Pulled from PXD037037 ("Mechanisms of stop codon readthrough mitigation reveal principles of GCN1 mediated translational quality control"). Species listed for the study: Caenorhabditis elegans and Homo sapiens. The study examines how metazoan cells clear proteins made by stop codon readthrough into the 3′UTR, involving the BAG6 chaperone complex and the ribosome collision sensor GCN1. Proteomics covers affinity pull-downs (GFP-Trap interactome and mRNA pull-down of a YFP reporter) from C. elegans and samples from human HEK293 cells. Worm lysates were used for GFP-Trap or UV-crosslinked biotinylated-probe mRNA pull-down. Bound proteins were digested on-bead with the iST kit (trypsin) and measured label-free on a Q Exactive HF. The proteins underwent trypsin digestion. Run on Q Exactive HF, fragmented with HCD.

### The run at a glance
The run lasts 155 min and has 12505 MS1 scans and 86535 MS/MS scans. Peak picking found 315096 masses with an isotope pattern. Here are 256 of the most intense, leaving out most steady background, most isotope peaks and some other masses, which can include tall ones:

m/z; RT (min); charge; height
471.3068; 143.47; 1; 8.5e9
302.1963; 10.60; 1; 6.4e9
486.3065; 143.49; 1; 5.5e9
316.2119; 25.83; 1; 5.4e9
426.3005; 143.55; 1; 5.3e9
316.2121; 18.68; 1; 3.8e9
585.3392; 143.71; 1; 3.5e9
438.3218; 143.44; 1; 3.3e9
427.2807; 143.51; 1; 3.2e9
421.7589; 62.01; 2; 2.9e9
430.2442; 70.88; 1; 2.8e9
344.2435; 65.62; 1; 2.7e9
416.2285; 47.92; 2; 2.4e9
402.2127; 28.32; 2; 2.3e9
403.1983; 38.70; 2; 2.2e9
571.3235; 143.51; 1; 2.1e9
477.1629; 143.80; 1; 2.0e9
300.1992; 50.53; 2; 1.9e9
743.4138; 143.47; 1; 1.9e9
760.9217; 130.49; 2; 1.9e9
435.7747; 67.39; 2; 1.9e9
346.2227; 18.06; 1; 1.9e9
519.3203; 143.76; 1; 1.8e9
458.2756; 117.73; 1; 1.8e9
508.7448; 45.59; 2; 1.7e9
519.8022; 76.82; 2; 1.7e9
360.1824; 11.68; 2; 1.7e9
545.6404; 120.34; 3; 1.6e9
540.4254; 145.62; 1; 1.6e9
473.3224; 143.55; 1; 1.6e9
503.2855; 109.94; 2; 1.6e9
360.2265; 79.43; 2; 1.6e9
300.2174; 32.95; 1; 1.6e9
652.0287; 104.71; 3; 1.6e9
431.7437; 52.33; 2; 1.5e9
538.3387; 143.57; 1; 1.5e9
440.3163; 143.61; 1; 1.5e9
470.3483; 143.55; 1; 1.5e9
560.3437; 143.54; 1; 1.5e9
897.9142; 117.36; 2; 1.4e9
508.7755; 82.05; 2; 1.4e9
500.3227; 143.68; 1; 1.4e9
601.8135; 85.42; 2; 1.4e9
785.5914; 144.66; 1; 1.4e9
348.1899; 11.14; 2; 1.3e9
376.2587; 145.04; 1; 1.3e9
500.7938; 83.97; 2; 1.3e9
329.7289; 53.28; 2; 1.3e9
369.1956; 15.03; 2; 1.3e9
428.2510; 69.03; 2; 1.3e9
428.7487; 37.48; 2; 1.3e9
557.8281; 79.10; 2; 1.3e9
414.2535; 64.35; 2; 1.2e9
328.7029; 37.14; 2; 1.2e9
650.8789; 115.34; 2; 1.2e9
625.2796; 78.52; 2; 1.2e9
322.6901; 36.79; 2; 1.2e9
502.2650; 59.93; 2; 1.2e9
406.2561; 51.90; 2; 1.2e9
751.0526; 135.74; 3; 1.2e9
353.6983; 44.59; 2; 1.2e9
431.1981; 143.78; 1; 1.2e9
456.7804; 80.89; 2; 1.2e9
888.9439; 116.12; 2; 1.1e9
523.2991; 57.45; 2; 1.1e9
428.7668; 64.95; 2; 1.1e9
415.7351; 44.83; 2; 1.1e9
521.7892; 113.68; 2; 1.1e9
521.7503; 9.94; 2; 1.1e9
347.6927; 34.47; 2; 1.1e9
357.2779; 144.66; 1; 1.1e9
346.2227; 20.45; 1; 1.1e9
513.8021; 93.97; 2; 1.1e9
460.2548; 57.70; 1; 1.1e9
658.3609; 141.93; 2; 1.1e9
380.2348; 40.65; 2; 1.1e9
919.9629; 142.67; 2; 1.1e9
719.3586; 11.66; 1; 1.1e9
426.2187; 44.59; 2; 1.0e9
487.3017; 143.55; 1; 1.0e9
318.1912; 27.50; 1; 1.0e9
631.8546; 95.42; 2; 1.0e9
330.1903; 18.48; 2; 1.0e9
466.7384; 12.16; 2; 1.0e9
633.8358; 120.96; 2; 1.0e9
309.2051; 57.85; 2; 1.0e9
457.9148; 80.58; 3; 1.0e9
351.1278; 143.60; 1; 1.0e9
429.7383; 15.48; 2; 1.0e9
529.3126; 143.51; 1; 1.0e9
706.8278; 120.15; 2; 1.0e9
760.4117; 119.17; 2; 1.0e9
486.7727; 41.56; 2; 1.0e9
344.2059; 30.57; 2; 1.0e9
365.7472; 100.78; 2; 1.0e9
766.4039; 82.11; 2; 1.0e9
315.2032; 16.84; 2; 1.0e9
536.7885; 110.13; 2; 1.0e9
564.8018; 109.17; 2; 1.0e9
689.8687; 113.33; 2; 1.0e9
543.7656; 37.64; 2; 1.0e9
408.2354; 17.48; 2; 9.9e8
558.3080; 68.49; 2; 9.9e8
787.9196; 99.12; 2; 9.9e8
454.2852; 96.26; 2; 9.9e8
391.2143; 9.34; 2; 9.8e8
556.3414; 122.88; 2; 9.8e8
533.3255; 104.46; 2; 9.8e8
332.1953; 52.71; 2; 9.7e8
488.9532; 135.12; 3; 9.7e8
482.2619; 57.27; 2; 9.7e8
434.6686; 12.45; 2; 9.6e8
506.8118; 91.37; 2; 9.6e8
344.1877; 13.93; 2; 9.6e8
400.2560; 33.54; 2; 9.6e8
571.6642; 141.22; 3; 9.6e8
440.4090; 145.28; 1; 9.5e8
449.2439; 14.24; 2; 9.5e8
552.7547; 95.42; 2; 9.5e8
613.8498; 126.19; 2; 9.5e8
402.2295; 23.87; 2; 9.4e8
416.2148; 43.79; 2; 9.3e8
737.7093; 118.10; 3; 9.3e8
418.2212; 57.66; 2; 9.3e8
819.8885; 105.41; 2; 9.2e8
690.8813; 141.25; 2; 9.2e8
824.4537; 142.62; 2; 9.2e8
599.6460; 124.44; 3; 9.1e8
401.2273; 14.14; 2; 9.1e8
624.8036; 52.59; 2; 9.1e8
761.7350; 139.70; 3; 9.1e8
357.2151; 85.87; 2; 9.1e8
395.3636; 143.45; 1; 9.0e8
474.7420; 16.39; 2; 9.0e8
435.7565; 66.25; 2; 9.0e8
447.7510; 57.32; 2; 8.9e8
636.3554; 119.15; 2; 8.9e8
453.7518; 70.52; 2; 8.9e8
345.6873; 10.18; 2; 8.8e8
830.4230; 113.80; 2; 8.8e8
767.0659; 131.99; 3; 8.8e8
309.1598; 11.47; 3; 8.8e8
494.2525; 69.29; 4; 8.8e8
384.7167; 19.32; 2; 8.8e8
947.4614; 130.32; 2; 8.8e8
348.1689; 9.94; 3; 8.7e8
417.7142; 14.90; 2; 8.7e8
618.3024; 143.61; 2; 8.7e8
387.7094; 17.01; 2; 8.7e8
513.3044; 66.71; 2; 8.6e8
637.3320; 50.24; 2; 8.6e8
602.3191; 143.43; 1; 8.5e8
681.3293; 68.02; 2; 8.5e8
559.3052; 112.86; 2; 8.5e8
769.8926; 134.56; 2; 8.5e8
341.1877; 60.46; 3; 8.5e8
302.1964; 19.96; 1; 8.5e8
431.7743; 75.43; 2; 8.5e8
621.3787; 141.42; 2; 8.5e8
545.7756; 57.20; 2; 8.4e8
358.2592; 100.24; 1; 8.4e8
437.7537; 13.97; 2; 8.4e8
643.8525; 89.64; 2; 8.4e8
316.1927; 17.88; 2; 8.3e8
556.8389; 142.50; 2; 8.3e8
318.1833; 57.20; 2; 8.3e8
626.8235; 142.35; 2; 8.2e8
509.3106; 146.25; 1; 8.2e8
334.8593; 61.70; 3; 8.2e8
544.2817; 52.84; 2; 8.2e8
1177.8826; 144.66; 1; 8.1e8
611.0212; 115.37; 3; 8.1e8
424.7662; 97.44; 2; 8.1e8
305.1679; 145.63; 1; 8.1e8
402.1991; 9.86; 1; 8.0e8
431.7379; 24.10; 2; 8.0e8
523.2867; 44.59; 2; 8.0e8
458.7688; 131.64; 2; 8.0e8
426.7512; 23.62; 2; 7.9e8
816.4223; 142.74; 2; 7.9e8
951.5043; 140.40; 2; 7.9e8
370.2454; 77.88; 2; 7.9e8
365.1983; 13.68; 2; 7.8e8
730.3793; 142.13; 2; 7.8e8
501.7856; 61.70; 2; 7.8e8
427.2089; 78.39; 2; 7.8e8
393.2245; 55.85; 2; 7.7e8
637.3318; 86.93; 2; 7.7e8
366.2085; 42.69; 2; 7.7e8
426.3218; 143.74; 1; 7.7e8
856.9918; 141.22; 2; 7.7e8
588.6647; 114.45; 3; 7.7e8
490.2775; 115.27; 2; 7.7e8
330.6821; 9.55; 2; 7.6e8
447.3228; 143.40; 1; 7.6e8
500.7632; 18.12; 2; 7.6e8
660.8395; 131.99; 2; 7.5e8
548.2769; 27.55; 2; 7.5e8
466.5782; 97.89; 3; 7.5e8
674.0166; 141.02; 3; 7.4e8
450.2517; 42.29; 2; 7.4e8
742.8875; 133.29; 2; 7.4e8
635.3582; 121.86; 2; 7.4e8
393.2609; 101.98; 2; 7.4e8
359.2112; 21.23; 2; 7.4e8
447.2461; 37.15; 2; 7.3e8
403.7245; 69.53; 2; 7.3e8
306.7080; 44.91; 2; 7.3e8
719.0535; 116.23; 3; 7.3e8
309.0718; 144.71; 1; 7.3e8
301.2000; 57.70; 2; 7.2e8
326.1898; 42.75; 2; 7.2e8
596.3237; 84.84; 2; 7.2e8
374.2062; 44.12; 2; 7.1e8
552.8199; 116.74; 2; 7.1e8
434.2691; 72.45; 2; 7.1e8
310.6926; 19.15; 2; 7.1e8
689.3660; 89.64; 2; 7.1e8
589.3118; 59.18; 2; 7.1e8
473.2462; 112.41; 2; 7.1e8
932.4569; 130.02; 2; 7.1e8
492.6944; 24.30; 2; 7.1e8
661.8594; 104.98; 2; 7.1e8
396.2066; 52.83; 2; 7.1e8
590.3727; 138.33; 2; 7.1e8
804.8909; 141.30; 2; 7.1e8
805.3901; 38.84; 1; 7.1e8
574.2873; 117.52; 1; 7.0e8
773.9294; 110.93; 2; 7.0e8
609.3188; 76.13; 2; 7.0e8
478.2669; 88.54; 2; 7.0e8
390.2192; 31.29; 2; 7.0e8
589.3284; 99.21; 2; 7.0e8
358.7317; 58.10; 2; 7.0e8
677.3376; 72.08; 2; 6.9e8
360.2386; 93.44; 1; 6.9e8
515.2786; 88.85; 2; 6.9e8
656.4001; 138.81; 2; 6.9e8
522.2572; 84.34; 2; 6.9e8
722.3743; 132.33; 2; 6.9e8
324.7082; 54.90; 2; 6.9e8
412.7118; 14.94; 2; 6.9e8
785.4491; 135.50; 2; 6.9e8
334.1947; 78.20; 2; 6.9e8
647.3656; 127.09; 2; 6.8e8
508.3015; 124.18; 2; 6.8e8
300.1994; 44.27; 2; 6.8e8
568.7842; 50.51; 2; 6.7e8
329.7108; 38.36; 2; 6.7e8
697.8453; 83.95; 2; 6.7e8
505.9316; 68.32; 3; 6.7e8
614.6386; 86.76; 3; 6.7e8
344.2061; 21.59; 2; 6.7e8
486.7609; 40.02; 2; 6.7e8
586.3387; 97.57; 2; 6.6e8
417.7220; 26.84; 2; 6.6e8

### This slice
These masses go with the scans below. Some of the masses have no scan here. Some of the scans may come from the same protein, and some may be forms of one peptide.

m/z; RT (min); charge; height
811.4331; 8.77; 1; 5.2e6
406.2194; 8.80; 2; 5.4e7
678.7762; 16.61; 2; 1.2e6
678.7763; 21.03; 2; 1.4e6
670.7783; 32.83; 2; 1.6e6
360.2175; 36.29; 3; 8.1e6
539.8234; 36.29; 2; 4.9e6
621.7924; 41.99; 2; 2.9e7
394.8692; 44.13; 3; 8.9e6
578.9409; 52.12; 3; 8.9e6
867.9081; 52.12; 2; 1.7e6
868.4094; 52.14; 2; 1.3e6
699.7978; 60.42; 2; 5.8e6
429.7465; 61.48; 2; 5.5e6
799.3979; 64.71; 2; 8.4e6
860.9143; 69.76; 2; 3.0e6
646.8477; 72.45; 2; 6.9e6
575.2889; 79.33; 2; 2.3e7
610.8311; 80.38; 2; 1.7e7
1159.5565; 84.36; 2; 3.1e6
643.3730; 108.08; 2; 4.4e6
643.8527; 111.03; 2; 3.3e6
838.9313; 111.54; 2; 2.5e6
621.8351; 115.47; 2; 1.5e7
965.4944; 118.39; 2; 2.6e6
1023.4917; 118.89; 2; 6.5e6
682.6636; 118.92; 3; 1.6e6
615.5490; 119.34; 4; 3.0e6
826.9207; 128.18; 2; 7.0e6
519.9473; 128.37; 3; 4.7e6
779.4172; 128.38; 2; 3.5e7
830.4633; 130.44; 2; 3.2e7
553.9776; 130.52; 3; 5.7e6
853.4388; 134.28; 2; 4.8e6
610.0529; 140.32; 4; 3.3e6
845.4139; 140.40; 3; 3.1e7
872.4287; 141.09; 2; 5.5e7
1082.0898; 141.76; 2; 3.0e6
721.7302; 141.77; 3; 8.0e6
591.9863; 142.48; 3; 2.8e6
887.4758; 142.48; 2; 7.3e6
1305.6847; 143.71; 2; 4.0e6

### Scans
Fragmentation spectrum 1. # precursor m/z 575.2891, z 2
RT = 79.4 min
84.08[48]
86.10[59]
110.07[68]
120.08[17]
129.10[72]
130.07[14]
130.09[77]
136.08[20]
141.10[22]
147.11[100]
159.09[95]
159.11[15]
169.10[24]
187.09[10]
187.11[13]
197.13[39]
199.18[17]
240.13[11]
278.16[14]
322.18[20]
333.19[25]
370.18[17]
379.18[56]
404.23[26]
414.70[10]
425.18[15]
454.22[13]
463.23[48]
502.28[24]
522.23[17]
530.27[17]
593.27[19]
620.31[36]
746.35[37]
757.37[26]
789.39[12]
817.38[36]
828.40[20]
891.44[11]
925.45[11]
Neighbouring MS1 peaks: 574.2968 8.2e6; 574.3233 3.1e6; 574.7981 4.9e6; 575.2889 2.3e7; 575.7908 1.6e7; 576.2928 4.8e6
Best match: (pyro)-QLPAHTDAWK
ID confidence: firm, 99%
From: Complex I-B12 (CELE_Y38E10A.24, Q9NAI7)
Assigned peaks:
84.08 → K-NH3 immonium
86.10 → L/I immonium
110.07 → H immonium
129.10 → y1-H2O
130.09 → y1-NH3
141.10 → internal PA-CO
147.11 → y1
159.09 → W immonium
169.10 → internal PA
197.13 → a2
322.18 → b3
333.19 → y2
370.18 → y6-H2O++
379.18 → y6++
404.23 → y3
414.70 → y7++
425.18 → internal AHTD
454.22 → y8-H2O++
463.23 → y8++
502.28 → a5
522.23 → internal PAHTD
530.27 → b5
593.27 → internal PAHTDA
620.31 → y5
746.35 → b7
757.37 → y6
789.39 → a8
817.38 → b8
828.40 → y7
925.45 → y8

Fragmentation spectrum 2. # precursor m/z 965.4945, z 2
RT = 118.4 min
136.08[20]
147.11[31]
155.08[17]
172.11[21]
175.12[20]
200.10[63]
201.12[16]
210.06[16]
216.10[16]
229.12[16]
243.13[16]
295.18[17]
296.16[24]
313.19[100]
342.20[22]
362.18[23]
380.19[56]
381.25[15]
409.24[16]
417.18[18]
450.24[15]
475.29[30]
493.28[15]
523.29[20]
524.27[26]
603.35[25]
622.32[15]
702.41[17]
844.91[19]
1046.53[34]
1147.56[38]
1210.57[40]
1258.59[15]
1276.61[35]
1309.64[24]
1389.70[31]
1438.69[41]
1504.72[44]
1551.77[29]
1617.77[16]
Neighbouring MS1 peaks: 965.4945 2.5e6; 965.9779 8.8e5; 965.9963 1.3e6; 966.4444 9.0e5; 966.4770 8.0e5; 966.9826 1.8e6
Best match: QALIDLETNDDVQSQLK
ID confidence: firm, 99%
From: Small ribosomal subunit protein eS7 (rps-7, Q23312)
Assigned peaks:
147.11 → y1
172.11 → a2
200.10 → b2
201.12 → internal ID-CO
216.10 → internal TN
229.12 → internal ID
243.13 → internal LE
295.18 → b3-H2O
296.16 → b3-NH3
313.19 → b3
342.20 → internal LID
409.24 → b4-NH3
475.29 → y4
523.29 → b5-H2O
524.27 → b5-NH3
603.35 → y5
702.41 → y6
1046.53 → y9
1147.56 → y10
1210.57 → b11-H2O
1258.59 → y11-H2O
1276.61 → y11
1309.64 → b12-H2O
1389.70 → y12
1438.69 → b13-NH3
1504.72 → y13
1617.77 → y14

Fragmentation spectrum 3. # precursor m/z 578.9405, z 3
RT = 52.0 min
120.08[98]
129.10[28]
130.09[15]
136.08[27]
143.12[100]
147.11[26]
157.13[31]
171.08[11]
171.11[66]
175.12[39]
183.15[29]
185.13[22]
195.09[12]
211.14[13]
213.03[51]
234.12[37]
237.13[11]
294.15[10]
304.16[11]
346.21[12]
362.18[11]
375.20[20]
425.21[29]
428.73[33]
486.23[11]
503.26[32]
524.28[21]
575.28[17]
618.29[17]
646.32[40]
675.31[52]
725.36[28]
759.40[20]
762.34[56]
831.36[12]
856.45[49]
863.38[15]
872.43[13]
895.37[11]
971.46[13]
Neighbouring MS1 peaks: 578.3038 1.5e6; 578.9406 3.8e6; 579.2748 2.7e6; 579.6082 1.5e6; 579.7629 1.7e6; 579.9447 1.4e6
Best match: SSIHVSGGFTSGDQAER
ID confidence: firm, 99%
From: Protein irg-7 (irg-7, A0A131MBU3)
Assigned peaks:
120.08 → F immonium
175.12 → y1
304.16 → y2
375.20 → y3
425.21 → b4
486.23 → y4-NH3
503.26 → y4
524.28 → b5
618.29 → y5
675.31 → y6
725.36 → b8
762.34 → y7
863.38 → y8
872.43 → b9
Likely interfering peptide: GLEPLANDAQK [z=2] - y1 147.11, b2 171.11, y3 346.21, y5 575.28, y6 646.32, y7 759.40, y8 856.45

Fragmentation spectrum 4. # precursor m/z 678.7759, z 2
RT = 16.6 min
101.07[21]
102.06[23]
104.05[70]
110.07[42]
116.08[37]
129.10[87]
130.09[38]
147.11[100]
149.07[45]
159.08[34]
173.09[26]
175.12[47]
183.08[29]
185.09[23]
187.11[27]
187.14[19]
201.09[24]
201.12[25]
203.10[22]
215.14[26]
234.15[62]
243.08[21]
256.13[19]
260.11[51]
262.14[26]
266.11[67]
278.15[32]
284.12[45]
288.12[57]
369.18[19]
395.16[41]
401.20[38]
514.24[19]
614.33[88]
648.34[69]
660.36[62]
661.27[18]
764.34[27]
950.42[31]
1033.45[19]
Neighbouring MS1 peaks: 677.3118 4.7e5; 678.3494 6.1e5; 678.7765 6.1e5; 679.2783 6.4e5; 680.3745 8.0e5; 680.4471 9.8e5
Best match: MQM(ox)GEGGDSSVDK
ID confidence: good, 90%
From: Signal recognition particle subunit SRP68 (srpa-68, Q20822)
Assigned peaks:
101.07 → Q immonium
102.06 → E immonium
104.05 → M immonium
129.10 → y1-H2O
130.09 → y1-NH3
147.11 → y1
243.08 → b2-NH3
260.11 → b2
262.14 → y2
764.34 → y8
950.42 → y10
1033.45 → y11-CH4SO

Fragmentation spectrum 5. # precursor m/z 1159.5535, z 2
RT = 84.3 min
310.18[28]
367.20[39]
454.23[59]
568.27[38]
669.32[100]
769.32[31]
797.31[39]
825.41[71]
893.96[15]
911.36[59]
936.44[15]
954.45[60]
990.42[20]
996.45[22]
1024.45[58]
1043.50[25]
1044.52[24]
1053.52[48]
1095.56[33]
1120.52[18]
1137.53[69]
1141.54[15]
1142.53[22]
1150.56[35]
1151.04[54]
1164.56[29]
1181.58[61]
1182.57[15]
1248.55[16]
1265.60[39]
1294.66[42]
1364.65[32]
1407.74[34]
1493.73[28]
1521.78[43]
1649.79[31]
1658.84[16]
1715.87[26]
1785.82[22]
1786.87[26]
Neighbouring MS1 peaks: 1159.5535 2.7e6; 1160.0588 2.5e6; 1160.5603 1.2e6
Best match: TSNNDAGHNLIQVEGVTNSGYK
ID confidence: firm, 99%
From: Protein irg-7 (irg-7, A0A131MBU3)
Assigned peaks:
310.18 → y2
367.20 → y3
454.23 → y4
568.27 → y5
669.32 → y6
797.31 → b8
825.41 → y8
893.96 → y17++
911.36 → b9
936.44 → y9-H2O
954.45 → y9
996.45 → b20-NH3++
1024.45 → b10
1053.52 → y10
1120.52 → b11-NH3
1137.53 → b11
1150.56 → precursor-H2O++
1151.04 → precursor-NH3++
1164.56 → y11-NH3
1181.58 → y11
1248.55 → b12-NH3
1265.60 → b12
1294.66 → y12
1364.65 → b13
1407.74 → y13
1521.78 → y14
1649.79 → b16
1658.84 → y15
1715.87 → y16

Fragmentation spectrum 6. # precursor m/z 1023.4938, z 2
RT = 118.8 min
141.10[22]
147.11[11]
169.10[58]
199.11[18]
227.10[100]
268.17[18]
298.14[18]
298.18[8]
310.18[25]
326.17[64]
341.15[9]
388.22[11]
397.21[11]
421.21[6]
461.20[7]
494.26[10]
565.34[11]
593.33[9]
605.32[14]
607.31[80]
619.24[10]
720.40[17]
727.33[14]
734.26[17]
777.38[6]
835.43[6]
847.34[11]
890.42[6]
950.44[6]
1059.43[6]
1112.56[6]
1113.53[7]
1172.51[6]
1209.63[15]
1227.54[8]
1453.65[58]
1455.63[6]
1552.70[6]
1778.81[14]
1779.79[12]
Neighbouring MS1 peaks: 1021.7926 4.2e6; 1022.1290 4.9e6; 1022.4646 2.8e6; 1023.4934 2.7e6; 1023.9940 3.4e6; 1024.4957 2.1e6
Best match: APVPEVPENYDDIPAEYK
ID confidence: firm, 99%
From: Fatty-acid and retinol-binding protein 1 (far-1, P34382)
Assigned peaks:
141.10 → a2
147.11 → y1
169.10 → b2
199.11 → internal PE-CO
227.10 → internal PE
268.17 → b3
298.14 → internal PAE
310.18 → y2
326.17 → internal VPE
341.15 → internal PEN
397.21 → internal DIPA
421.21 → y3-H2O
494.26 → b5
565.34 → a6
593.33 → b6
607.31 → y5
619.24 → internal PENYD
720.40 → y6
727.33 → y12++
734.26 → internal PENYDD
835.43 → y7
950.44 → y8
1227.54 → y10
1453.65 → y12
1778.81 → y15

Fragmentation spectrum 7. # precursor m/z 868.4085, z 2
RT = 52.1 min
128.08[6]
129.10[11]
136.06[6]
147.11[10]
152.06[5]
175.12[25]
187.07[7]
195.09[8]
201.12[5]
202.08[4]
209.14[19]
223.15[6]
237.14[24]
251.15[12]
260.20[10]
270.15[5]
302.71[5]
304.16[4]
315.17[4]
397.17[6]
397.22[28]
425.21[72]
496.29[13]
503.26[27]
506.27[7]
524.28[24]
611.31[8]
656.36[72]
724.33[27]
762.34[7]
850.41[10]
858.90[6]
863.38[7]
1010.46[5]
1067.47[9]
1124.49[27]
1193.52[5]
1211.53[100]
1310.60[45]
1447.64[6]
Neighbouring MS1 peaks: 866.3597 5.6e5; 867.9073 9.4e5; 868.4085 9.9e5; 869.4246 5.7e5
Best match: SSIHVSGGFTSGDQAER as its M+1 isotope
ID confidence: firm, 99%
From: Protein irg-7 (irg-7, A0A131MBU3)
Assigned peaks:
175.12 → y1
201.12 → internal SI
202.08 → internal SGG
209.14 → internal HV-CO
223.15 → internal IH-CO
237.14 → internal HV
251.15 → internal IH
270.15 → b3-H2O
304.16 → y2
397.22 → a4
425.21 → b4
496.29 → a5
503.26 → y4
506.27 → b5-H2O
524.28 → b5
611.31 → b6
724.33 → y14++
762.34 → y7
858.90 → precursor-H2O++
863.38 → y8
1010.46 → y9
1067.47 → y10
1124.49 → y11
1193.52 → y12-H2O
1211.53 → y12
1310.60 → y13
1447.64 → y14

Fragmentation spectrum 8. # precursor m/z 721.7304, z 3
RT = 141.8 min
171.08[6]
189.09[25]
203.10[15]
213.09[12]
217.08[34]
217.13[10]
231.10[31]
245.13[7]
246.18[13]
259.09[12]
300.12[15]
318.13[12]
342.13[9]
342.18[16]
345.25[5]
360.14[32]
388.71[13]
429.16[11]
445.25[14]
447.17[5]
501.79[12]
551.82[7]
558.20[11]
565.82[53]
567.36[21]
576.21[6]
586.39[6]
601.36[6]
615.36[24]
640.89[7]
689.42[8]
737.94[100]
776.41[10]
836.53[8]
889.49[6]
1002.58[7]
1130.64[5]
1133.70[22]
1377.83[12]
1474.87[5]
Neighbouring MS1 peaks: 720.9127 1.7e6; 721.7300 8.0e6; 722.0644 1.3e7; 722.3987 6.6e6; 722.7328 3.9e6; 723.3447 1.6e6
Best match: SETEELPPFPTVHILQVVK
ID confidence: firm, 99%
From: Signal recognition particle subunit SRP68 (srpa-68, Q20822)
Assigned peaks:
189.09 → a2
203.10 → internal ET-CO
213.09 → internal ET-H2O
217.08 → b2
217.13 → internal PF-CO
231.10 → internal ET
245.13 → internal PF
246.18 → y2
259.09 → internal EE
300.12 → b3-H2O
318.13 → b3
342.13 → internal ETE-H2O
342.18 → internal PPF
345.25 → y3
360.14 → internal ETE
429.16 → b4-H2O
447.17 → b4
558.20 → b5-H2O
567.36 → y10++
576.21 → b5
586.39 → y5
640.89 → y11++
689.42 → y12++
737.94 → y13++
836.53 → y7
1133.70 → y10
1377.83 → y12
1474.87 → y13

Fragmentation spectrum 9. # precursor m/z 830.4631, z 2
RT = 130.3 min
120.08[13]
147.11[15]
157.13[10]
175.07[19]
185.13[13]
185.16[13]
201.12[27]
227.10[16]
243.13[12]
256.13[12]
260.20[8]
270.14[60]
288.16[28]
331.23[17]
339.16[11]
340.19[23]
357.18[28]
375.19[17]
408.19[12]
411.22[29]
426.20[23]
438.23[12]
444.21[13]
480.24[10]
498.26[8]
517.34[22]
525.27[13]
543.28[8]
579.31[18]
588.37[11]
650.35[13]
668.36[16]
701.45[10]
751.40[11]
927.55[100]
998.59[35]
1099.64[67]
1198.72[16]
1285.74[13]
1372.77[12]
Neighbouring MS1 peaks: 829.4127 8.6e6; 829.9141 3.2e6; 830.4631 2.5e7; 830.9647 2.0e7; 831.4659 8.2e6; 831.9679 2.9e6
Best match: SSLSSVTAPELASVAIK
ID confidence: firm, 99%
From: Acetyl-CoA acetyltransferase homolog, mitochondrial (kat-1, Q22100)
Assigned peaks:
147.11 → y1
157.13 → internal LA-CO
175.07 → b2
185.13 → internal LA
201.12 → internal SL
227.10 → internal PE
243.13 → internal EL
260.20 → y2
270.14 → b3-H2O
288.16 → b3
331.23 → y3
340.19 → internal PEL
357.18 → b4-H2O
375.19 → b4
411.22 → internal APEL
444.21 → b5-H2O
498.26 → internal PELAS
517.34 → y5
543.28 → b6-H2O
588.37 → y6
701.45 → y7
927.55 → y9
998.59 → y10
1099.64 → y11
1285.74 → y13
1372.77 → y14

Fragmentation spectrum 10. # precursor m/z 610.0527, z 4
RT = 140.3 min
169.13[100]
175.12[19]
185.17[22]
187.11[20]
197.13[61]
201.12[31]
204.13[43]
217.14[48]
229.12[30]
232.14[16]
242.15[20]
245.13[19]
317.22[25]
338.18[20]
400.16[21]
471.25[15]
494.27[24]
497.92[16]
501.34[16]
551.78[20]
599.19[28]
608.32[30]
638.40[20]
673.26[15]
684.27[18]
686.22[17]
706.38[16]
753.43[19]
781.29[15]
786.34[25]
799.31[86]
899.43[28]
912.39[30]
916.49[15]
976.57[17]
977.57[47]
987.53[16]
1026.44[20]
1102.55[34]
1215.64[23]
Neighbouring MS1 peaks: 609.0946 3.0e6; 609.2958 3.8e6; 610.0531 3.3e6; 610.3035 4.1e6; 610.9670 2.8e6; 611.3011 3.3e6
Best match: LSHC(cam)ADDLNPVIDAYDHALLGK
ID confidence: firm, 99%
From: Dietary restriction down regulated (drd-5, Q20840)
Assigned peaks:
169.13 → internal PV-CO
187.11 → y2-NH3
197.13 → internal PV
201.12 → b2
204.13 → y2
229.12 → internal DL
317.22 → y3
338.18 → b3
400.16 → b7++
471.25 → y13+++
494.27 → y9++
501.34 → y5
551.78 → y10++
608.32 → y11++
638.40 → y6
684.27 → b6
706.38 → y13++
753.43 → y7
781.29 → b7-H2O
799.31 → b7
912.39 → b8
916.49 → y8
987.53 → y9
1026.44 → b9
1102.55 → y10
1215.64 → y11

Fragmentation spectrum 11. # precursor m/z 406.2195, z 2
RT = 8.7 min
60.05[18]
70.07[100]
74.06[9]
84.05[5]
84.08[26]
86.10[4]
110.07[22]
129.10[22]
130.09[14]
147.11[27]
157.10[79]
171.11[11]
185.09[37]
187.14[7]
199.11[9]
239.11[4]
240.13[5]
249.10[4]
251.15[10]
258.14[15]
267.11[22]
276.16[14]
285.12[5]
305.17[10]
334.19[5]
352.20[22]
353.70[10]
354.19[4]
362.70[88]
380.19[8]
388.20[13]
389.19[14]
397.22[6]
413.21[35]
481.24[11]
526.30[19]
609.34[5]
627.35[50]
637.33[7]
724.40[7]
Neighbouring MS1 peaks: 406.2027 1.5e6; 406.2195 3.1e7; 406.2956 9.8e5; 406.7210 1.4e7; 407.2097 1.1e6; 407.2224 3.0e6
Best match: SPTLHEK
ID confidence: firm, 99%
From: Fatty-acid and retinol-binding protein 1 (far-1, P34382)
Assigned peaks:
60.05 → a1
70.07 → P immonium
74.06 → T immonium
84.05 → E-H2O immonium
84.08 → K-NH3 immonium
86.10 → L/I immonium
110.07 → H immonium
129.10 → y1-H2O
130.09 → y1-NH3
147.11 → y1
157.10 → a2
171.11 → internal PT-CO
185.09 → b2
199.11 → internal PT
239.11 → internal HE-CO
249.10 → internal HE-H2O
251.15 → internal LH
258.14 → a3
267.11 → internal HE
276.16 → y2
305.17 → y5-H2O++
334.19 → internal TLH-H2O
352.20 → internal TLH
353.70 → y6-H2O++
354.19 → y6-NH3++
362.70 → y6++
380.19 → internal LHE
397.22 → precursor-H2O++
413.21 → y3
481.24 → internal TLHE
526.30 → y4
609.34 → y5-H2O
627.35 → y5
724.40 → y6

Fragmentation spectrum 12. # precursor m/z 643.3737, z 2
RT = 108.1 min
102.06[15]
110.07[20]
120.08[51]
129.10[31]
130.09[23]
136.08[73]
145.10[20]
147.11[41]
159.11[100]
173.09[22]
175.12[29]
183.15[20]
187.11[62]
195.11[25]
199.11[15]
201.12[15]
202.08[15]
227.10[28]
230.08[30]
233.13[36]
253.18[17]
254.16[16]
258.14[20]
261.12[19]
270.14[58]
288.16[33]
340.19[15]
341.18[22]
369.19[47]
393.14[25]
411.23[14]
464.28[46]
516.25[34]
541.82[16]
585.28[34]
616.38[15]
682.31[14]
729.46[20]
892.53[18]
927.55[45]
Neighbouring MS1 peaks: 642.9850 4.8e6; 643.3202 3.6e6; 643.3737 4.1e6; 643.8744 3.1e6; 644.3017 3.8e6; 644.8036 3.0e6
Best match: SVTAPELASVAIK
ID confidence: good, 90%
From: Acetyl-CoA acetyltransferase homolog, mitochondrial (kat-1, Q22100)
Assigned peaks:
102.06 → E immonium
129.10 → y1-H2O
130.09 → y1-NH3
147.11 → y1
159.11 → a2
187.11 → b2
258.14 → internal ASV
270.14 → b3-H2O
288.16 → b3
340.19 → internal PEL
341.18 → b4-H2O
411.23 → internal APEL
464.28 → y9++
927.55 → y9

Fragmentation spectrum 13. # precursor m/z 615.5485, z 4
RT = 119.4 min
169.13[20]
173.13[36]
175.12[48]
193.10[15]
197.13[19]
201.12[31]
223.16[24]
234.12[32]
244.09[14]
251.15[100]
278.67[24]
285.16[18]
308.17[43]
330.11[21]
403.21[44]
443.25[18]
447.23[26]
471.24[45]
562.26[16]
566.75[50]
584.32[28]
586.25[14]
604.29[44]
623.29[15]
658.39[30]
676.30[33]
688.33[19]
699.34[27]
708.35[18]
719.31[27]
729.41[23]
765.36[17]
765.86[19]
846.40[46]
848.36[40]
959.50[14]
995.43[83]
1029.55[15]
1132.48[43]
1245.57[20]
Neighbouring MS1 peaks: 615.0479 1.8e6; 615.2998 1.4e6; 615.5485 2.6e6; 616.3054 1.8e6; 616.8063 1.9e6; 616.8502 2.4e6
Best match: LHGYIDQTNGILHFEDSNPMR as its M+2 isotope
ID confidence: firm, 98%
From: COP9 signalosome complex subunit 4 (csn-4, Q9N359)
Assigned peaks:
175.12 → y1
223.16 → a2
244.09 → internal DQ
251.15 → b2
308.17 → b3
403.21 → y3
471.24 → b4
566.75 → y9++
584.32 → b5
604.29 → y5
623.29 → y10++
699.34 → b6
708.35 → y12++
719.31 → y6
765.36 → y13++
765.86 → y13++ isotope
848.36 → y7
995.43 → y8
1132.48 → y9
1245.57 → y10

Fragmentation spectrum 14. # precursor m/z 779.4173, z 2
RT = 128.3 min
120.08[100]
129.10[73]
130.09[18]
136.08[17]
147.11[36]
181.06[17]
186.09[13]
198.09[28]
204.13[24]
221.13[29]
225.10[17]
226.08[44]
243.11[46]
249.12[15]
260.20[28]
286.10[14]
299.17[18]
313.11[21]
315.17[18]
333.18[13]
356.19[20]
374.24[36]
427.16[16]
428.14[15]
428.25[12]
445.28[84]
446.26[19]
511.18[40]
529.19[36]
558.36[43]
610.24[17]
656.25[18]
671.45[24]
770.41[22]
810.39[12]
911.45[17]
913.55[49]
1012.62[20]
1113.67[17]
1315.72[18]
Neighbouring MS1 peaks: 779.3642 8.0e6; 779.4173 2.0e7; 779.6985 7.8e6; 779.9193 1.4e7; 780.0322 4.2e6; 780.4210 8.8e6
Best match: QNSDTVNQLIANLK
ID confidence: firm, 99%
From: Protein irg-7 (irg-7, A0A131MBU3)
Assigned peaks:
129.10 → y1-H2O
130.09 → y1-NH3
147.11 → y1
186.09 → internal AN
225.10 → b2-H2O
226.08 → b2-NH3
243.11 → b2
260.20 → y2
299.17 → internal IAN
313.11 → b3-NH3
315.17 → internal TVN
356.19 → internal NQL
374.24 → y3
427.16 → b4-H2O
428.14 → b4-NH3
428.25 → y4-NH3
445.28 → y4
529.19 → b5-NH3
558.36 → y5
671.45 → y6
770.41 → precursor-H2O++
913.55 → y8
1012.62 → y9
1113.67 → y10
1315.72 → y12
Likely interfering peptide: FKPQEGEDFEAFTNSYLEGK [z=3] - y2 204.13, y3 333.18, y4 446.26, y7 810.39, y8 911.45

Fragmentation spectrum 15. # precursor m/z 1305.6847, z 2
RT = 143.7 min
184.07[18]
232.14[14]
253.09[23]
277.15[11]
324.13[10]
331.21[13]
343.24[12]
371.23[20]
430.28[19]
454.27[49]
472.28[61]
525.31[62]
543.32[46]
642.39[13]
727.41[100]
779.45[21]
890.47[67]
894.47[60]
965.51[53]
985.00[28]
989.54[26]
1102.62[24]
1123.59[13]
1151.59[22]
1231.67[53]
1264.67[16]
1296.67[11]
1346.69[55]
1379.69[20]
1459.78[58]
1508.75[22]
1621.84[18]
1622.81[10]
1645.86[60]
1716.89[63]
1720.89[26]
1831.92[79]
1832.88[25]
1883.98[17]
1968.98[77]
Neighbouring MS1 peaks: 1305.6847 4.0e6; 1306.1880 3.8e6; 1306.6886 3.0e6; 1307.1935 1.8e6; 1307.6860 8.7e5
Best match: RTLTAVHDAWLDELVYPAEVVGR
ID confidence: firm, 99%
From: Small ribosomal subunit protein eS7 (rps-7, Q23312)
Assigned peaks:
232.14 → y2
253.09 → internal HD
324.13 → internal HDA
331.21 → y3
343.24 → a3
371.23 → b3
430.28 → y4
454.27 → b4-H2O
472.28 → b4
525.31 → b5-H2O
543.32 → b5
642.39 → b6
727.41 → y7
779.45 → b7
890.47 → y8
894.47 → b8
965.51 → b9
985.00 → y17++
989.54 → y9
1102.62 → y10
1151.59 → b10
1231.67 → y11
1264.67 → b11
1296.67 → precursor-H2O++
1346.69 → y12
1379.69 → b12
1459.78 → y13
1508.75 → b13
1621.84 → b14
1645.86 → y14
1716.89 → y15
1720.89 → b15
1831.92 → y16
1883.98 → b16
1968.98 → y17

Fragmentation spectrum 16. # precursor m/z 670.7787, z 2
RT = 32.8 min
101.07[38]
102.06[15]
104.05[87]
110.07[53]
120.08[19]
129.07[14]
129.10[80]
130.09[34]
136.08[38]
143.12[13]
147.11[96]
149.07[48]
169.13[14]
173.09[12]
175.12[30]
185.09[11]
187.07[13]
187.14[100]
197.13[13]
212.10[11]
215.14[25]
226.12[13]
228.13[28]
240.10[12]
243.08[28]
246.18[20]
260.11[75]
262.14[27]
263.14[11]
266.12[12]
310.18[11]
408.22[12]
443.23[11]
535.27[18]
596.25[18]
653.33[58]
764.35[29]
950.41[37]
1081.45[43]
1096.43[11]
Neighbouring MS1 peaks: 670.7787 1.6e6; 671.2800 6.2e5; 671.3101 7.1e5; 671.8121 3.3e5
Against scan 4, the neutral mass is about 15.99 Da lighter. Shared peaks include scan 4's b2, y1, y2, y8 and y10.
Best match: MQMGEGGDSSVDK
ID confidence: firm, 99%
From: Signal recognition particle subunit SRP68 (srpa-68, Q20822)
Assigned peaks:
101.07 → Q immonium
102.06 → E immonium
104.05 → M immonium
129.10 → y1-H2O
130.09 → y1-NH3
147.11 → y1
243.08 → b2-NH3
260.11 → b2
262.14 → y2
535.27 → y5
596.25 → y12-H2O++
764.35 → y8
950.41 → y10
1081.45 → y11

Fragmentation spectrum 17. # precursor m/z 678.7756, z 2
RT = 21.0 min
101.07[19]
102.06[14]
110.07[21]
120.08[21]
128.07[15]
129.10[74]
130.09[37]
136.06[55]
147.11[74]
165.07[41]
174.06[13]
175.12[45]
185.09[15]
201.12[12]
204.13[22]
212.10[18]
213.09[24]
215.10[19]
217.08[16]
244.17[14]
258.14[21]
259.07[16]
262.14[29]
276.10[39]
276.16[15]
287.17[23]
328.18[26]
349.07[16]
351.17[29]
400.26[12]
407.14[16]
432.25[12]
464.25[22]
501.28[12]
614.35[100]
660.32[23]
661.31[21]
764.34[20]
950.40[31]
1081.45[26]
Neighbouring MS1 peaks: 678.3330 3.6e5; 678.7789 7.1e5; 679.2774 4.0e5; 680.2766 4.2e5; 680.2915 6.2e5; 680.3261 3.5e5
The same precursor as scan 4, but 4 min later. A modification may sit on another residue here, which would move the fragments between the two sites. Recurring here: that scan's y1, y2, y8 and y10.
Best match: M(ox)QMGEGGDSSVDK
ID confidence: good, 90%
From: Signal recognition particle subunit SRP68 (srpa-68, Q20822)
Assigned peaks:
101.07 → Q immonium
102.06 → E immonium
129.10 → y1-H2O
130.09 → y1-NH3
147.11 → y1
212.10 → b2-CH4SO
259.07 → b2-NH3
262.14 → y2
276.10 → b2
407.14 → b3
764.34 → y8
950.40 → y10
1081.45 → y11

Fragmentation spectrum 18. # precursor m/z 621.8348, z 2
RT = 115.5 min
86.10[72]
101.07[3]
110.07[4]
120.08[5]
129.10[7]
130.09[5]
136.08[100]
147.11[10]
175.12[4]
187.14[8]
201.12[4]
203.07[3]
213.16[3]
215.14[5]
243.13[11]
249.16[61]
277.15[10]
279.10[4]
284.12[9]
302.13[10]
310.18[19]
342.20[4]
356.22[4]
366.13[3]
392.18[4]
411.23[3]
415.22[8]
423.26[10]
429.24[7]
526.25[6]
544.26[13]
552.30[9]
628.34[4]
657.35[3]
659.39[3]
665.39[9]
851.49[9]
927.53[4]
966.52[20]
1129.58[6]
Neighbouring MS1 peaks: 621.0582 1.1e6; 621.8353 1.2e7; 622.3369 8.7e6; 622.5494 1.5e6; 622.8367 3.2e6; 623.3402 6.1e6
Best match: LYDSVIEIYK
ID confidence: firm, 99%
From: Signal recognition particle subunit SRP68 (srpa-68, Q20822)
Assigned peaks:
86.10 → L/I immonium
129.10 → y1-H2O
130.09 → y1-NH3
136.08 → Y immonium
147.11 → y1
203.07 → internal DS
213.16 → internal VI
215.14 → internal IE-CO
243.13 → internal IE
249.16 → a2
277.15 → b2
279.10 → internal YD
284.12 → internal DSV-H2O
302.13 → internal DSV
310.18 → y2
342.20 → internal VIE
356.22 → internal IEI
366.13 → internal YDS
392.18 → b3
415.22 → internal DSVI
423.26 → y3
429.24 → internal SVIE
552.30 → y4
665.39 → y5
851.49 → y7
966.52 → y8
1129.58 → y9

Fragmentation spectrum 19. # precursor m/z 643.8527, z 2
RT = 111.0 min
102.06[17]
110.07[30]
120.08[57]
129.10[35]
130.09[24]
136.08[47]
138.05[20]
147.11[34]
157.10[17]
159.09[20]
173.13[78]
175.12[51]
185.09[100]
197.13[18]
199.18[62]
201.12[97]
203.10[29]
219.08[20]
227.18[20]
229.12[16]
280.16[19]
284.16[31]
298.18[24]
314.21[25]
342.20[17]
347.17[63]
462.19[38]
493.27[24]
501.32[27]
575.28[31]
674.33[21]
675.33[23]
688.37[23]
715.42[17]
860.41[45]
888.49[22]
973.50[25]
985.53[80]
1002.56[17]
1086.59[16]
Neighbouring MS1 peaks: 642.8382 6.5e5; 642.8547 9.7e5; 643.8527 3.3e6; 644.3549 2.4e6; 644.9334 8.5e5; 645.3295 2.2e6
Best match: SILIEDDGLVGR
ID confidence: good, 90%
From: Beta-Casp domain-containing protein (ints-9, Q95ZM2)
Assigned peaks:
102.06 → E immonium
173.13 → a2
175.12 → y1
201.12 → b2
314.21 → b3
501.32 → y5
860.41 → y8
973.50 → y9
1086.59 → y10

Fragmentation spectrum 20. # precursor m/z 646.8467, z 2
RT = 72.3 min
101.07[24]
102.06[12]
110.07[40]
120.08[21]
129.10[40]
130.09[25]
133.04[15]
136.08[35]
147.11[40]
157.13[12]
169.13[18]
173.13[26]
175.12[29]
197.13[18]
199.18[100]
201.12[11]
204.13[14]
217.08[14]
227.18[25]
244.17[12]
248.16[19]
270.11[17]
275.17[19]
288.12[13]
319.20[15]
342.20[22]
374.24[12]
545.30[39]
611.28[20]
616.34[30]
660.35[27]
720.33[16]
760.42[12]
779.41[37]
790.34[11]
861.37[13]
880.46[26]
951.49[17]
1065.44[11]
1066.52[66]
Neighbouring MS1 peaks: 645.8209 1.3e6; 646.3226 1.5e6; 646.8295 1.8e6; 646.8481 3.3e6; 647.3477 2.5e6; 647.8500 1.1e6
Best match: LIDATYAPTATR
ID confidence: firm, 99%
From: thiosulfate sulfurtransferase (mpst-3, H9G340)
Assigned peaks:
136.08 → Y immonium
175.12 → y1
199.18 → a2
227.18 → b2
270.11 → internal DAT-H2O
288.12 → internal DAT
342.20 → b3
545.30 → y5
616.34 → y6
779.41 → y7
880.46 → y8
951.49 → y9
1066.52 → y10

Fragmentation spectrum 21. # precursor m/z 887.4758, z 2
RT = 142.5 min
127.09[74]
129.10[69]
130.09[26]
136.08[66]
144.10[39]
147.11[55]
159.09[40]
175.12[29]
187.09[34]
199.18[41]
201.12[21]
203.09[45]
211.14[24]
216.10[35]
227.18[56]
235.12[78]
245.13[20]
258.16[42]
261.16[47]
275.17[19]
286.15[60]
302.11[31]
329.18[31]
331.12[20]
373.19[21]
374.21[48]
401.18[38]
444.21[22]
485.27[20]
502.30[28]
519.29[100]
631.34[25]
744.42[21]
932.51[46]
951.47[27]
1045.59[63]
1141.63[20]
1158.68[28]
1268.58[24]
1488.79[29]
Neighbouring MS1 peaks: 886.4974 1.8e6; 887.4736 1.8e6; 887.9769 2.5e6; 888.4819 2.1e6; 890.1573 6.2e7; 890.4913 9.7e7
Best match: VWDSQILSTLEQINK
ID confidence: firm, 99%
From: COP9 signalosome complex subunit 4 (csn-4, Q9N359)
Assigned peaks:
129.10 → y1-H2O
130.09 → y1-NH3
147.11 → y1
159.09 → W immonium
258.16 → a2
261.16 → y2
286.15 → b2
329.18 → internal SQI
331.12 → internal DSQ
373.19 → a3
401.18 → b3
444.21 → internal DSQI
485.27 → y4-NH3
502.30 → y4
631.34 → y5
744.42 → y6
932.51 → y8
1045.59 → y9
1141.63 → y10-NH3
1158.68 → y10
1488.79 → y13

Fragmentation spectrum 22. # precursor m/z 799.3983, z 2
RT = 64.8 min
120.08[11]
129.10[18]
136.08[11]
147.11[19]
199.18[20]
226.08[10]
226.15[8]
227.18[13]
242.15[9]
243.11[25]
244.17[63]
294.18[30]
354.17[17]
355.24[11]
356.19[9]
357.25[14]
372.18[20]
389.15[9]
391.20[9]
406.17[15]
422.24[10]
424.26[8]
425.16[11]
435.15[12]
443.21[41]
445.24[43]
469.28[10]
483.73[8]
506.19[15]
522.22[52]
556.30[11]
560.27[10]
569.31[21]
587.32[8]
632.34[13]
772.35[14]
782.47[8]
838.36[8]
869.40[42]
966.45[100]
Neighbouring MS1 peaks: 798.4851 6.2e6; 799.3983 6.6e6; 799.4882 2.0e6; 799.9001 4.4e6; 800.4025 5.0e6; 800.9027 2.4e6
Best match: LLQNYPPPDDPSNK
ID confidence: firm, 99%
From: AP-2 complex subunit alpha (apa-2, Q22601)
Assigned peaks:
129.10 → y1-H2O
136.08 → Y immonium
147.11 → y1
199.18 → a2
227.18 → b2
355.24 → b3
356.19 → internal LQN
406.17 → internal QNY
425.16 → internal PPDD
445.24 → y4
469.28 → b4
483.73 → y9++
522.22 → internal PPPDD
560.27 → y5
632.34 → b5
772.35 → y7
869.40 → y8
966.45 → y9

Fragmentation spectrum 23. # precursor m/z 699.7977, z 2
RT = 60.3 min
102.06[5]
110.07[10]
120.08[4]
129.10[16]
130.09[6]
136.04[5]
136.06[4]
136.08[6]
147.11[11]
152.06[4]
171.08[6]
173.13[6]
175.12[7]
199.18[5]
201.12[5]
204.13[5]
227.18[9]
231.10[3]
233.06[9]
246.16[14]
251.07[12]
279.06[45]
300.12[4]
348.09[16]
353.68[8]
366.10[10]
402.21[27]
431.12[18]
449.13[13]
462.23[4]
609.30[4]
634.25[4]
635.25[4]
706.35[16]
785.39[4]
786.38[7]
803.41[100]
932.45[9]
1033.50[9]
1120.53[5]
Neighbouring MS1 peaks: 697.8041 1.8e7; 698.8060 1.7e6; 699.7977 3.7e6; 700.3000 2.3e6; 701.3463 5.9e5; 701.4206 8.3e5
Best match: no confident match

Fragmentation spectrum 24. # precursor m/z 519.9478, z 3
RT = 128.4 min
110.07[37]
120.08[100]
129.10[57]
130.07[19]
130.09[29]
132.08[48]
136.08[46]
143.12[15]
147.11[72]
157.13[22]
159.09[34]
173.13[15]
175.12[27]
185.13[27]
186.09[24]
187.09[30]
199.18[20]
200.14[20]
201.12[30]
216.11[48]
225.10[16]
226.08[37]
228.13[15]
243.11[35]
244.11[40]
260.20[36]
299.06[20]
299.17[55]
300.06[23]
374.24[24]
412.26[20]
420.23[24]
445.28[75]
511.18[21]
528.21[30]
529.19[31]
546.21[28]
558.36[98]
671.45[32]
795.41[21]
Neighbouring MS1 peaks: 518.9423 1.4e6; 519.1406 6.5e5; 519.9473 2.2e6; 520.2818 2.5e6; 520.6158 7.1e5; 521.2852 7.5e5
Same neutral mass as scan 14, in a different charge state and at about the same time. The peaks in common include scan 14's b2, y1, y2, y3, y4, y5 and y6.
Best match: QNSDTVNQLIANLK
ID confidence: firm, 99%
From: Protein irg-7 (irg-7, A0A131MBU3)
Assigned peaks:
129.10 → y1-H2O
130.09 → y1-NH3
147.11 → y1
225.10 → b2-H2O
226.08 → b2-NH3
243.11 → b2
260.20 → y2
299.17 → internal IAN
374.24 → y3
412.26 → internal LIAN
445.28 → y4
528.21 → b5-H2O
529.19 → b5-NH3
546.21 → b5
558.36 → y5
671.45 → y6

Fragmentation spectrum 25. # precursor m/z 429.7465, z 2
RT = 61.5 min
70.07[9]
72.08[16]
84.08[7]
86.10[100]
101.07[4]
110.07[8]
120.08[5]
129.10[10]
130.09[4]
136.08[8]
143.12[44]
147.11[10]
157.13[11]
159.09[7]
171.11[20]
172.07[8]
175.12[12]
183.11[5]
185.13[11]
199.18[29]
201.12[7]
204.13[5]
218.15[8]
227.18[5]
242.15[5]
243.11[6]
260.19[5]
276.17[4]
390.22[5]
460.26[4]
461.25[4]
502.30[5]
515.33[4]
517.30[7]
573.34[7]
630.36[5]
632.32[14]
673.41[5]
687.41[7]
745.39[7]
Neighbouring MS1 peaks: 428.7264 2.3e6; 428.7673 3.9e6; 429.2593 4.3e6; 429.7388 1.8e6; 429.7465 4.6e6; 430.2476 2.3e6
Best match: LIAGNWGK
ID confidence: firm, 99%
From: RAD50-interacting protein 1 (CELE_Y49E10.21, E1B6W2)
Assigned peaks:
84.08 → K-NH3 immonium
86.10 → L/I immonium
129.10 → y1-H2O
130.09 → y1-NH3
147.11 → y1
157.13 → internal IA-CO
159.09 → W immonium
172.07 → internal GN
185.13 → internal IA
199.18 → a2
204.13 → y2
227.18 → b2
242.15 → internal IAG
243.11 → internal AGN
390.22 → y3
632.32 → y6

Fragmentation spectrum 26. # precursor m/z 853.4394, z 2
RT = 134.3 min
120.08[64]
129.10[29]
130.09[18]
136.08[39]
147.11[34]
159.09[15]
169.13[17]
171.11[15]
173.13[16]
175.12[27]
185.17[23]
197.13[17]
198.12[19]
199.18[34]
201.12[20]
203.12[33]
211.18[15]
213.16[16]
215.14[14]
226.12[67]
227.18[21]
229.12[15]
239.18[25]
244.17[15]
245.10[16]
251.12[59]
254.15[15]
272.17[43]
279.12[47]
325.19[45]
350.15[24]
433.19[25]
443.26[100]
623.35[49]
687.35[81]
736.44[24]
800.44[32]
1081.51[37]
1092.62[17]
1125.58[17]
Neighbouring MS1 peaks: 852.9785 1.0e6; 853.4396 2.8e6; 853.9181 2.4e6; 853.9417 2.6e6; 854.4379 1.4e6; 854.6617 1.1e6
Best match: FMATVENILPM(ox)PQAK
ID confidence: good, 90%
From: Protein irg-7 (irg-7, A0A131MBU3)
Assigned peaks:
120.08 → F immonium
129.10 → y1-H2O
130.09 → y1-NH3
147.11 → y1
198.12 → internal PQ-CO
199.18 → internal IL-CO
201.12 → y2-NH3
226.12 → internal PQ
227.18 → internal IL
229.12 → internal VE
251.12 → a2
279.12 → b2
350.15 → b3
433.19 → b4-H2O
443.26 → y4
623.35 → y6-CH4SO
687.35 → y6
736.44 → y7-CH4SO
800.44 → y7

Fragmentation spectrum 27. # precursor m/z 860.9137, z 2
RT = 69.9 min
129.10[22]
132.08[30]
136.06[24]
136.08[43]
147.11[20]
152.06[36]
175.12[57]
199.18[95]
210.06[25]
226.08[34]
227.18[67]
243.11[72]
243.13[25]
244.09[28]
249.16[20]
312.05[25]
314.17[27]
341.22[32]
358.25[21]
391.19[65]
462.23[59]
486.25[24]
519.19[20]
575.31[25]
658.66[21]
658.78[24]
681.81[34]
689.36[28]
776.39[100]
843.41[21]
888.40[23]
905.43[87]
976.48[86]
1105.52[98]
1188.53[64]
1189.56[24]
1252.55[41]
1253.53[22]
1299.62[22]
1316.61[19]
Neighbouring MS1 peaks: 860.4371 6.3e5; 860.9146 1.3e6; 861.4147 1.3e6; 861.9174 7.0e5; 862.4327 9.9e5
Best match: LLNQM(ox)EAESNLASER
ID confidence: firm, 99%
From: Erlin (erl-1, A3QMC6)
Assigned peaks:
175.12 → y1
199.18 → a2
227.18 → b2
243.11 → internal NQ
341.22 → b3
391.19 → y3
462.23 → y4
519.19 → internal NQM(ox)E
575.31 → y5
681.81 → y12-H2O++
689.36 → y6
776.39 → y7
905.43 → y8
976.48 → y9
1105.52 → y10
1252.55 → y11
1316.61 → y12-CH4SO

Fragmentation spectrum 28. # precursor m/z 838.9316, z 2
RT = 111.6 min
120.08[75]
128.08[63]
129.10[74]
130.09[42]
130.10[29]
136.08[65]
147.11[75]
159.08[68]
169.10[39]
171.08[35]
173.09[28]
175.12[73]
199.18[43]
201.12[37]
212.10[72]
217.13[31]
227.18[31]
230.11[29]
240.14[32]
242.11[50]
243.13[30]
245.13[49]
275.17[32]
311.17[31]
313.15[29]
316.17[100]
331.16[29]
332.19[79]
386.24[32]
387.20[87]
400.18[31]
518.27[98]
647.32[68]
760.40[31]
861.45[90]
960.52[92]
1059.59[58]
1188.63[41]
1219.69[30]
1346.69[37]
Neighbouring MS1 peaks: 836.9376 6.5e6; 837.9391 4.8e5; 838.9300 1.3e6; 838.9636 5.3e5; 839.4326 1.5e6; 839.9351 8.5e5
Best match: ASATSAEVVTIEWGGAK
ID confidence: firm, 99%
From: Signal recognition particle subunit SRP68 (srpa-68, Q20822)
Assigned peaks:
129.10 → y1-H2O
130.09 → y1-NH3
147.11 → y1
159.08 → b2
173.09 → internal AT
201.12 → y2-NH3
212.10 → b3-H2O
230.11 → b3
243.13 → internal IE
275.17 → y3
313.15 → b4-H2O
331.16 → b4
332.19 → y4
400.18 → b5-H2O
518.27 → y5
647.32 → y6
760.40 → y7
861.45 → y8
960.52 → y9
1059.59 → y10
1188.63 → y11
1346.69 → y13

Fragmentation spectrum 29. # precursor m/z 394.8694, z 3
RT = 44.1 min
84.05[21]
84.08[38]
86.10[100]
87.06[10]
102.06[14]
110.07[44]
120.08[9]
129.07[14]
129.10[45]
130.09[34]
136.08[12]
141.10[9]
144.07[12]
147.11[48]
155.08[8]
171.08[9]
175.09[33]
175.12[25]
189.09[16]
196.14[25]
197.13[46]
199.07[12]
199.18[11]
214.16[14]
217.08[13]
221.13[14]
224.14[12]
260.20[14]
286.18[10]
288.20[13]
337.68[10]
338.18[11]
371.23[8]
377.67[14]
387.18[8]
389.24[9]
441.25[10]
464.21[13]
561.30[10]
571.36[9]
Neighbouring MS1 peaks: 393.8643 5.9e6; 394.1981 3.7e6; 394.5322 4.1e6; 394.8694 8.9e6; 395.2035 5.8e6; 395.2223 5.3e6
Best match: QLPAHTDAW(ox)K
ID confidence: speculative, 30%
Not ruled out: TSSTSSSTPSLK - speculative, 15%; QLPAH(ox)TDAWK - speculative, 5%
From: Complex I-B12 (CELE_Y38E10A.24, Q9NAI7), if the peptide is right
Assigned peaks for the first candidate:
84.05 → Q-NH3 immonium
84.08 → K-NH3 immonium
86.10 → L/I immonium
110.07 → H immonium
129.10 → y1-H2O
130.09 → y1-NH3
147.11 → y1
214.16 → a2
224.14 → b2-H2O
387.18 → y6++

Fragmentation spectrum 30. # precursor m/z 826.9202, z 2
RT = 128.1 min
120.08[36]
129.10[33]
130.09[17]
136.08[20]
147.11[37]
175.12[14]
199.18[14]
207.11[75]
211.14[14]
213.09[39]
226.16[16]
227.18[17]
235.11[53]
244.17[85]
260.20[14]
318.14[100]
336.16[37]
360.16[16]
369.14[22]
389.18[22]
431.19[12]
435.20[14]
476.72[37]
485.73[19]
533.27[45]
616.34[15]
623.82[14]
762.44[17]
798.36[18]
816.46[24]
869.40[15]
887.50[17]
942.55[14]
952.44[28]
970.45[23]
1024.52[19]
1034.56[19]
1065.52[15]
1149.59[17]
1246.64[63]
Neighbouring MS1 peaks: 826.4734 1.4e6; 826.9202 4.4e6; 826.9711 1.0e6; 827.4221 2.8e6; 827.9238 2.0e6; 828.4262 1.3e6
Best match: SFTAPDFASLNNQIK
ID confidence: firm, 99%
From: Protein irg-7 (irg-7, A0A131MBU3)
Assigned peaks:
120.08 → F immonium
129.10 → y1-H2O
130.09 → y1-NH3
147.11 → y1
207.11 → a2
213.09 → internal PD
235.11 → b2
260.20 → y2
318.14 → b3-H2O
336.16 → b3
360.16 → internal PDF
389.18 → b4-H2O
431.19 → internal APDF
616.34 → y5
623.82 → y11++
816.46 → y7
887.50 → y8
1034.56 → y9
1149.59 → y10
1246.64 → y11

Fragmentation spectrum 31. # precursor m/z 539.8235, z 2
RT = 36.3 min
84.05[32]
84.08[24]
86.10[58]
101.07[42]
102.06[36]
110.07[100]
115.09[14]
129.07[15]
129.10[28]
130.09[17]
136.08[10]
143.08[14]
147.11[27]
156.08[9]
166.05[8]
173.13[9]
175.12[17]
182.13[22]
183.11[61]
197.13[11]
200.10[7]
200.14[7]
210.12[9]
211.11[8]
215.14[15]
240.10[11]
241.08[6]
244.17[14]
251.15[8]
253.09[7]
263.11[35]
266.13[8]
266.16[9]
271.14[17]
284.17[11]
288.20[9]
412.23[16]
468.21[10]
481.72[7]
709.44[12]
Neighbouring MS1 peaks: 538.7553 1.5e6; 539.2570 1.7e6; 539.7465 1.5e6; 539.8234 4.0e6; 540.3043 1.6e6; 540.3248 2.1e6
Best match: AAQVALIHQK
ID confidence: firm, 98%
From: Erlin (erl-1, A3QMC6)
Assigned peaks:
84.05 → Q-NH3 immonium
84.08 → K-NH3 immonium
86.10 → L/I immonium
101.07 → Q immonium
110.07 → H immonium
115.09 → a2
129.10 → y1-H2O
130.09 → y1-NH3
143.08 → b2
147.11 → y1
271.14 → b3
412.23 → y3
709.44 → y6

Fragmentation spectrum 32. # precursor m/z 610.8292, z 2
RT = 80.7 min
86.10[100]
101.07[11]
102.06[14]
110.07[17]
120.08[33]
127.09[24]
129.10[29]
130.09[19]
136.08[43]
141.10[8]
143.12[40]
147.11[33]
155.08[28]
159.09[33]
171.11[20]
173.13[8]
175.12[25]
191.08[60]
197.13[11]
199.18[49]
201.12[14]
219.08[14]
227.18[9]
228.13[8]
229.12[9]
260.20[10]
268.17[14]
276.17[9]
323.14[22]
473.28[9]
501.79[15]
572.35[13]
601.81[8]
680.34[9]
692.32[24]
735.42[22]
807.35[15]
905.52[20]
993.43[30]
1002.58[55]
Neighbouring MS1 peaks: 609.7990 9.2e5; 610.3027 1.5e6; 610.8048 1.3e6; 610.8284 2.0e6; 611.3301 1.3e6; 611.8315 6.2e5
Best match: M(ox)APGLYVQAVR
ID confidence: firm, 99%
From: Erlin (erl-1, A3QMC6)
Assigned peaks:
86.10 → L/I immonium
101.07 → Q immonium
136.08 → Y immonium
143.12 → internal GL-CO
155.08 → b2-CH4SO
171.11 → internal GL
175.12 → y1
191.08 → a2
219.08 → b2
228.13 → internal VQ
268.17 → internal PGL
473.28 → y4
501.79 → y9++
572.35 → y5
735.42 → y6
905.52 → y8
1002.58 → y9

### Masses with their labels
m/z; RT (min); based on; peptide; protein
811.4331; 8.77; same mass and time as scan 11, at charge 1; SPTLHEK; far-1
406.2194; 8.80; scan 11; SPTLHEK; far-1
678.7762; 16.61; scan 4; MQM(ox)GEGGDSSVDK; srpa-68
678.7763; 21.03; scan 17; M(ox)QMGEGGDSSVDK; srpa-68
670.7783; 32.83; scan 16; MQMGEGGDSSVDK; srpa-68
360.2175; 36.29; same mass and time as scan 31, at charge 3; AAQVALIHQK; erl-1
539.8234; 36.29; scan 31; AAQVALIHQK; erl-1
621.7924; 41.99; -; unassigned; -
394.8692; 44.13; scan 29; QLPAHTDAW(ox)K (only a guess); Complex I-B12 (Q9NAI7), if the peptide is right
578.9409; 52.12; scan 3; SSIHVSGGFTSGDQAER; irg-7
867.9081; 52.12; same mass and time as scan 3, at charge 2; SSIHVSGGFTSGDQAER; irg-7
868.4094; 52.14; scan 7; SSIHVSGGFTSGDQAER as its M+1 isotope; irg-7
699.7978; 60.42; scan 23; unassigned; -
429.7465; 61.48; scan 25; LIAGNWGK; RAD50-interacting protein 1 (E1B6W2)
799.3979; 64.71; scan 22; LLQNYPPPDDPSNK; apa-2
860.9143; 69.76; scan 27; LLNQM(ox)EAESNLASER; erl-1
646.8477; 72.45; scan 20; LIDATYAPTATR; mpst-3
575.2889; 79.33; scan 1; (pyro)-QLPAHTDAWK; Complex I-B12 (Q9NAI7)
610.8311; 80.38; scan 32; M(ox)APGLYVQAVR; erl-1
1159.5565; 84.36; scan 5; TSNNDAGHNLIQVEGVTNSGYK; irg-7
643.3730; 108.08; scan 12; SVTAPELASVAIK; kat-1
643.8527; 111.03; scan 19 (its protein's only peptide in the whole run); SILIEDDGLVGR; ints-9 (rests on one peptide)
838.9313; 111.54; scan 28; ASATSAEVVTIEWGGAK; srpa-68
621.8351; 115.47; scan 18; LYDSVIEIYK; srpa-68
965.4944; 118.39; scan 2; QALIDLETNDDVQSQLK; rps-7
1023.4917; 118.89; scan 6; APVPEVPENYDDIPAEYK; far-1
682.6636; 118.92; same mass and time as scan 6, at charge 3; APVPEVPENYDDIPAEYK; far-1
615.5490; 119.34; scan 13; LHGYIDQTNGILHFEDSNPMR as its M+2 isotope; csn-4
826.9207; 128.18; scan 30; SFTAPDFASLNNQIK; irg-7
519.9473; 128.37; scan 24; QNSDTVNQLIANLK; irg-7
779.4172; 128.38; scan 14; QNSDTVNQLIANLK; irg-7
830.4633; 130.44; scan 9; SSLSSVTAPELASVAIK; kat-1
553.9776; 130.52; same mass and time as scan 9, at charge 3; SSLSSVTAPELASVAIK; kat-1
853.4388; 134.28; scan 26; FMATVENILPM(ox)PQAK; irg-7
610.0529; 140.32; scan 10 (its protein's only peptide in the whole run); LSHC(cam)ADDLNPVIDAYDHALLGK; drd-5 (rests on one peptide)
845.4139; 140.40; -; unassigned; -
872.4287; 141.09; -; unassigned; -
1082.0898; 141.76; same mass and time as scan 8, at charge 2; SETEELPPFPTVHILQVVK; srpa-68
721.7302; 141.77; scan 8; SETEELPPFPTVHILQVVK; srpa-68
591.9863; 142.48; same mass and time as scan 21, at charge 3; VWDSQILSTLEQINK; csn-4
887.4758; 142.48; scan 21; VWDSQILSTLEQINK; csn-4
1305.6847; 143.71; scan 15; RTLTAVHDAWLDELVYPAEVVGR; rps-7

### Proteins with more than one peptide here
- Scans 2 and 15: 2 peptides of Small ribosomal subunit protein eS7 (rps-7, Q23312). These scans cover residues 25-41 and 120-142 of its 194 residues.
- Scans 3, 5, 7, 14, 24, 26 and 30: 5 peptides of Protein irg-7 (irg-7, A0A131MBU3). These scans cover residues 210-226, 294-315, 1195-1209, 1561-1574 and 2183-2197 of its 2217 residues.
- Scans 4, 8, 16, 17, 18 and 28: 4 peptides of Signal recognition particle subunit SRP68 (srpa-68, Q20822). These scans cover residues 9-27, 240-252, 259-275 and 381-390 of its 622 residues.
- Scans 6 and 11: 2 peptides of Fatty-acid and retinol-binding protein 1 (far-1, P34382). These scans cover residues 18-35 and 81-87 of its 182 residues.
- Scans 9 and 12: 2 peptides of Acetyl-CoA acetyltransferase homolog, mitochondrial (kat-1, Q22100). These scans cover residues 39-55 of its 407 residues.
- Scans 13 and 21: 2 peptides of COP9 signalosome complex subunit 4 (csn-4, Q9N359). These scans cover residues 360-395 of its 412 residues.
- Scans 27, 31 and 32: 3 peptides of Erlin (erl-1, A3QMC6). These scans cover residues 157-167, 219-228 and 239-253 of its 312 residues.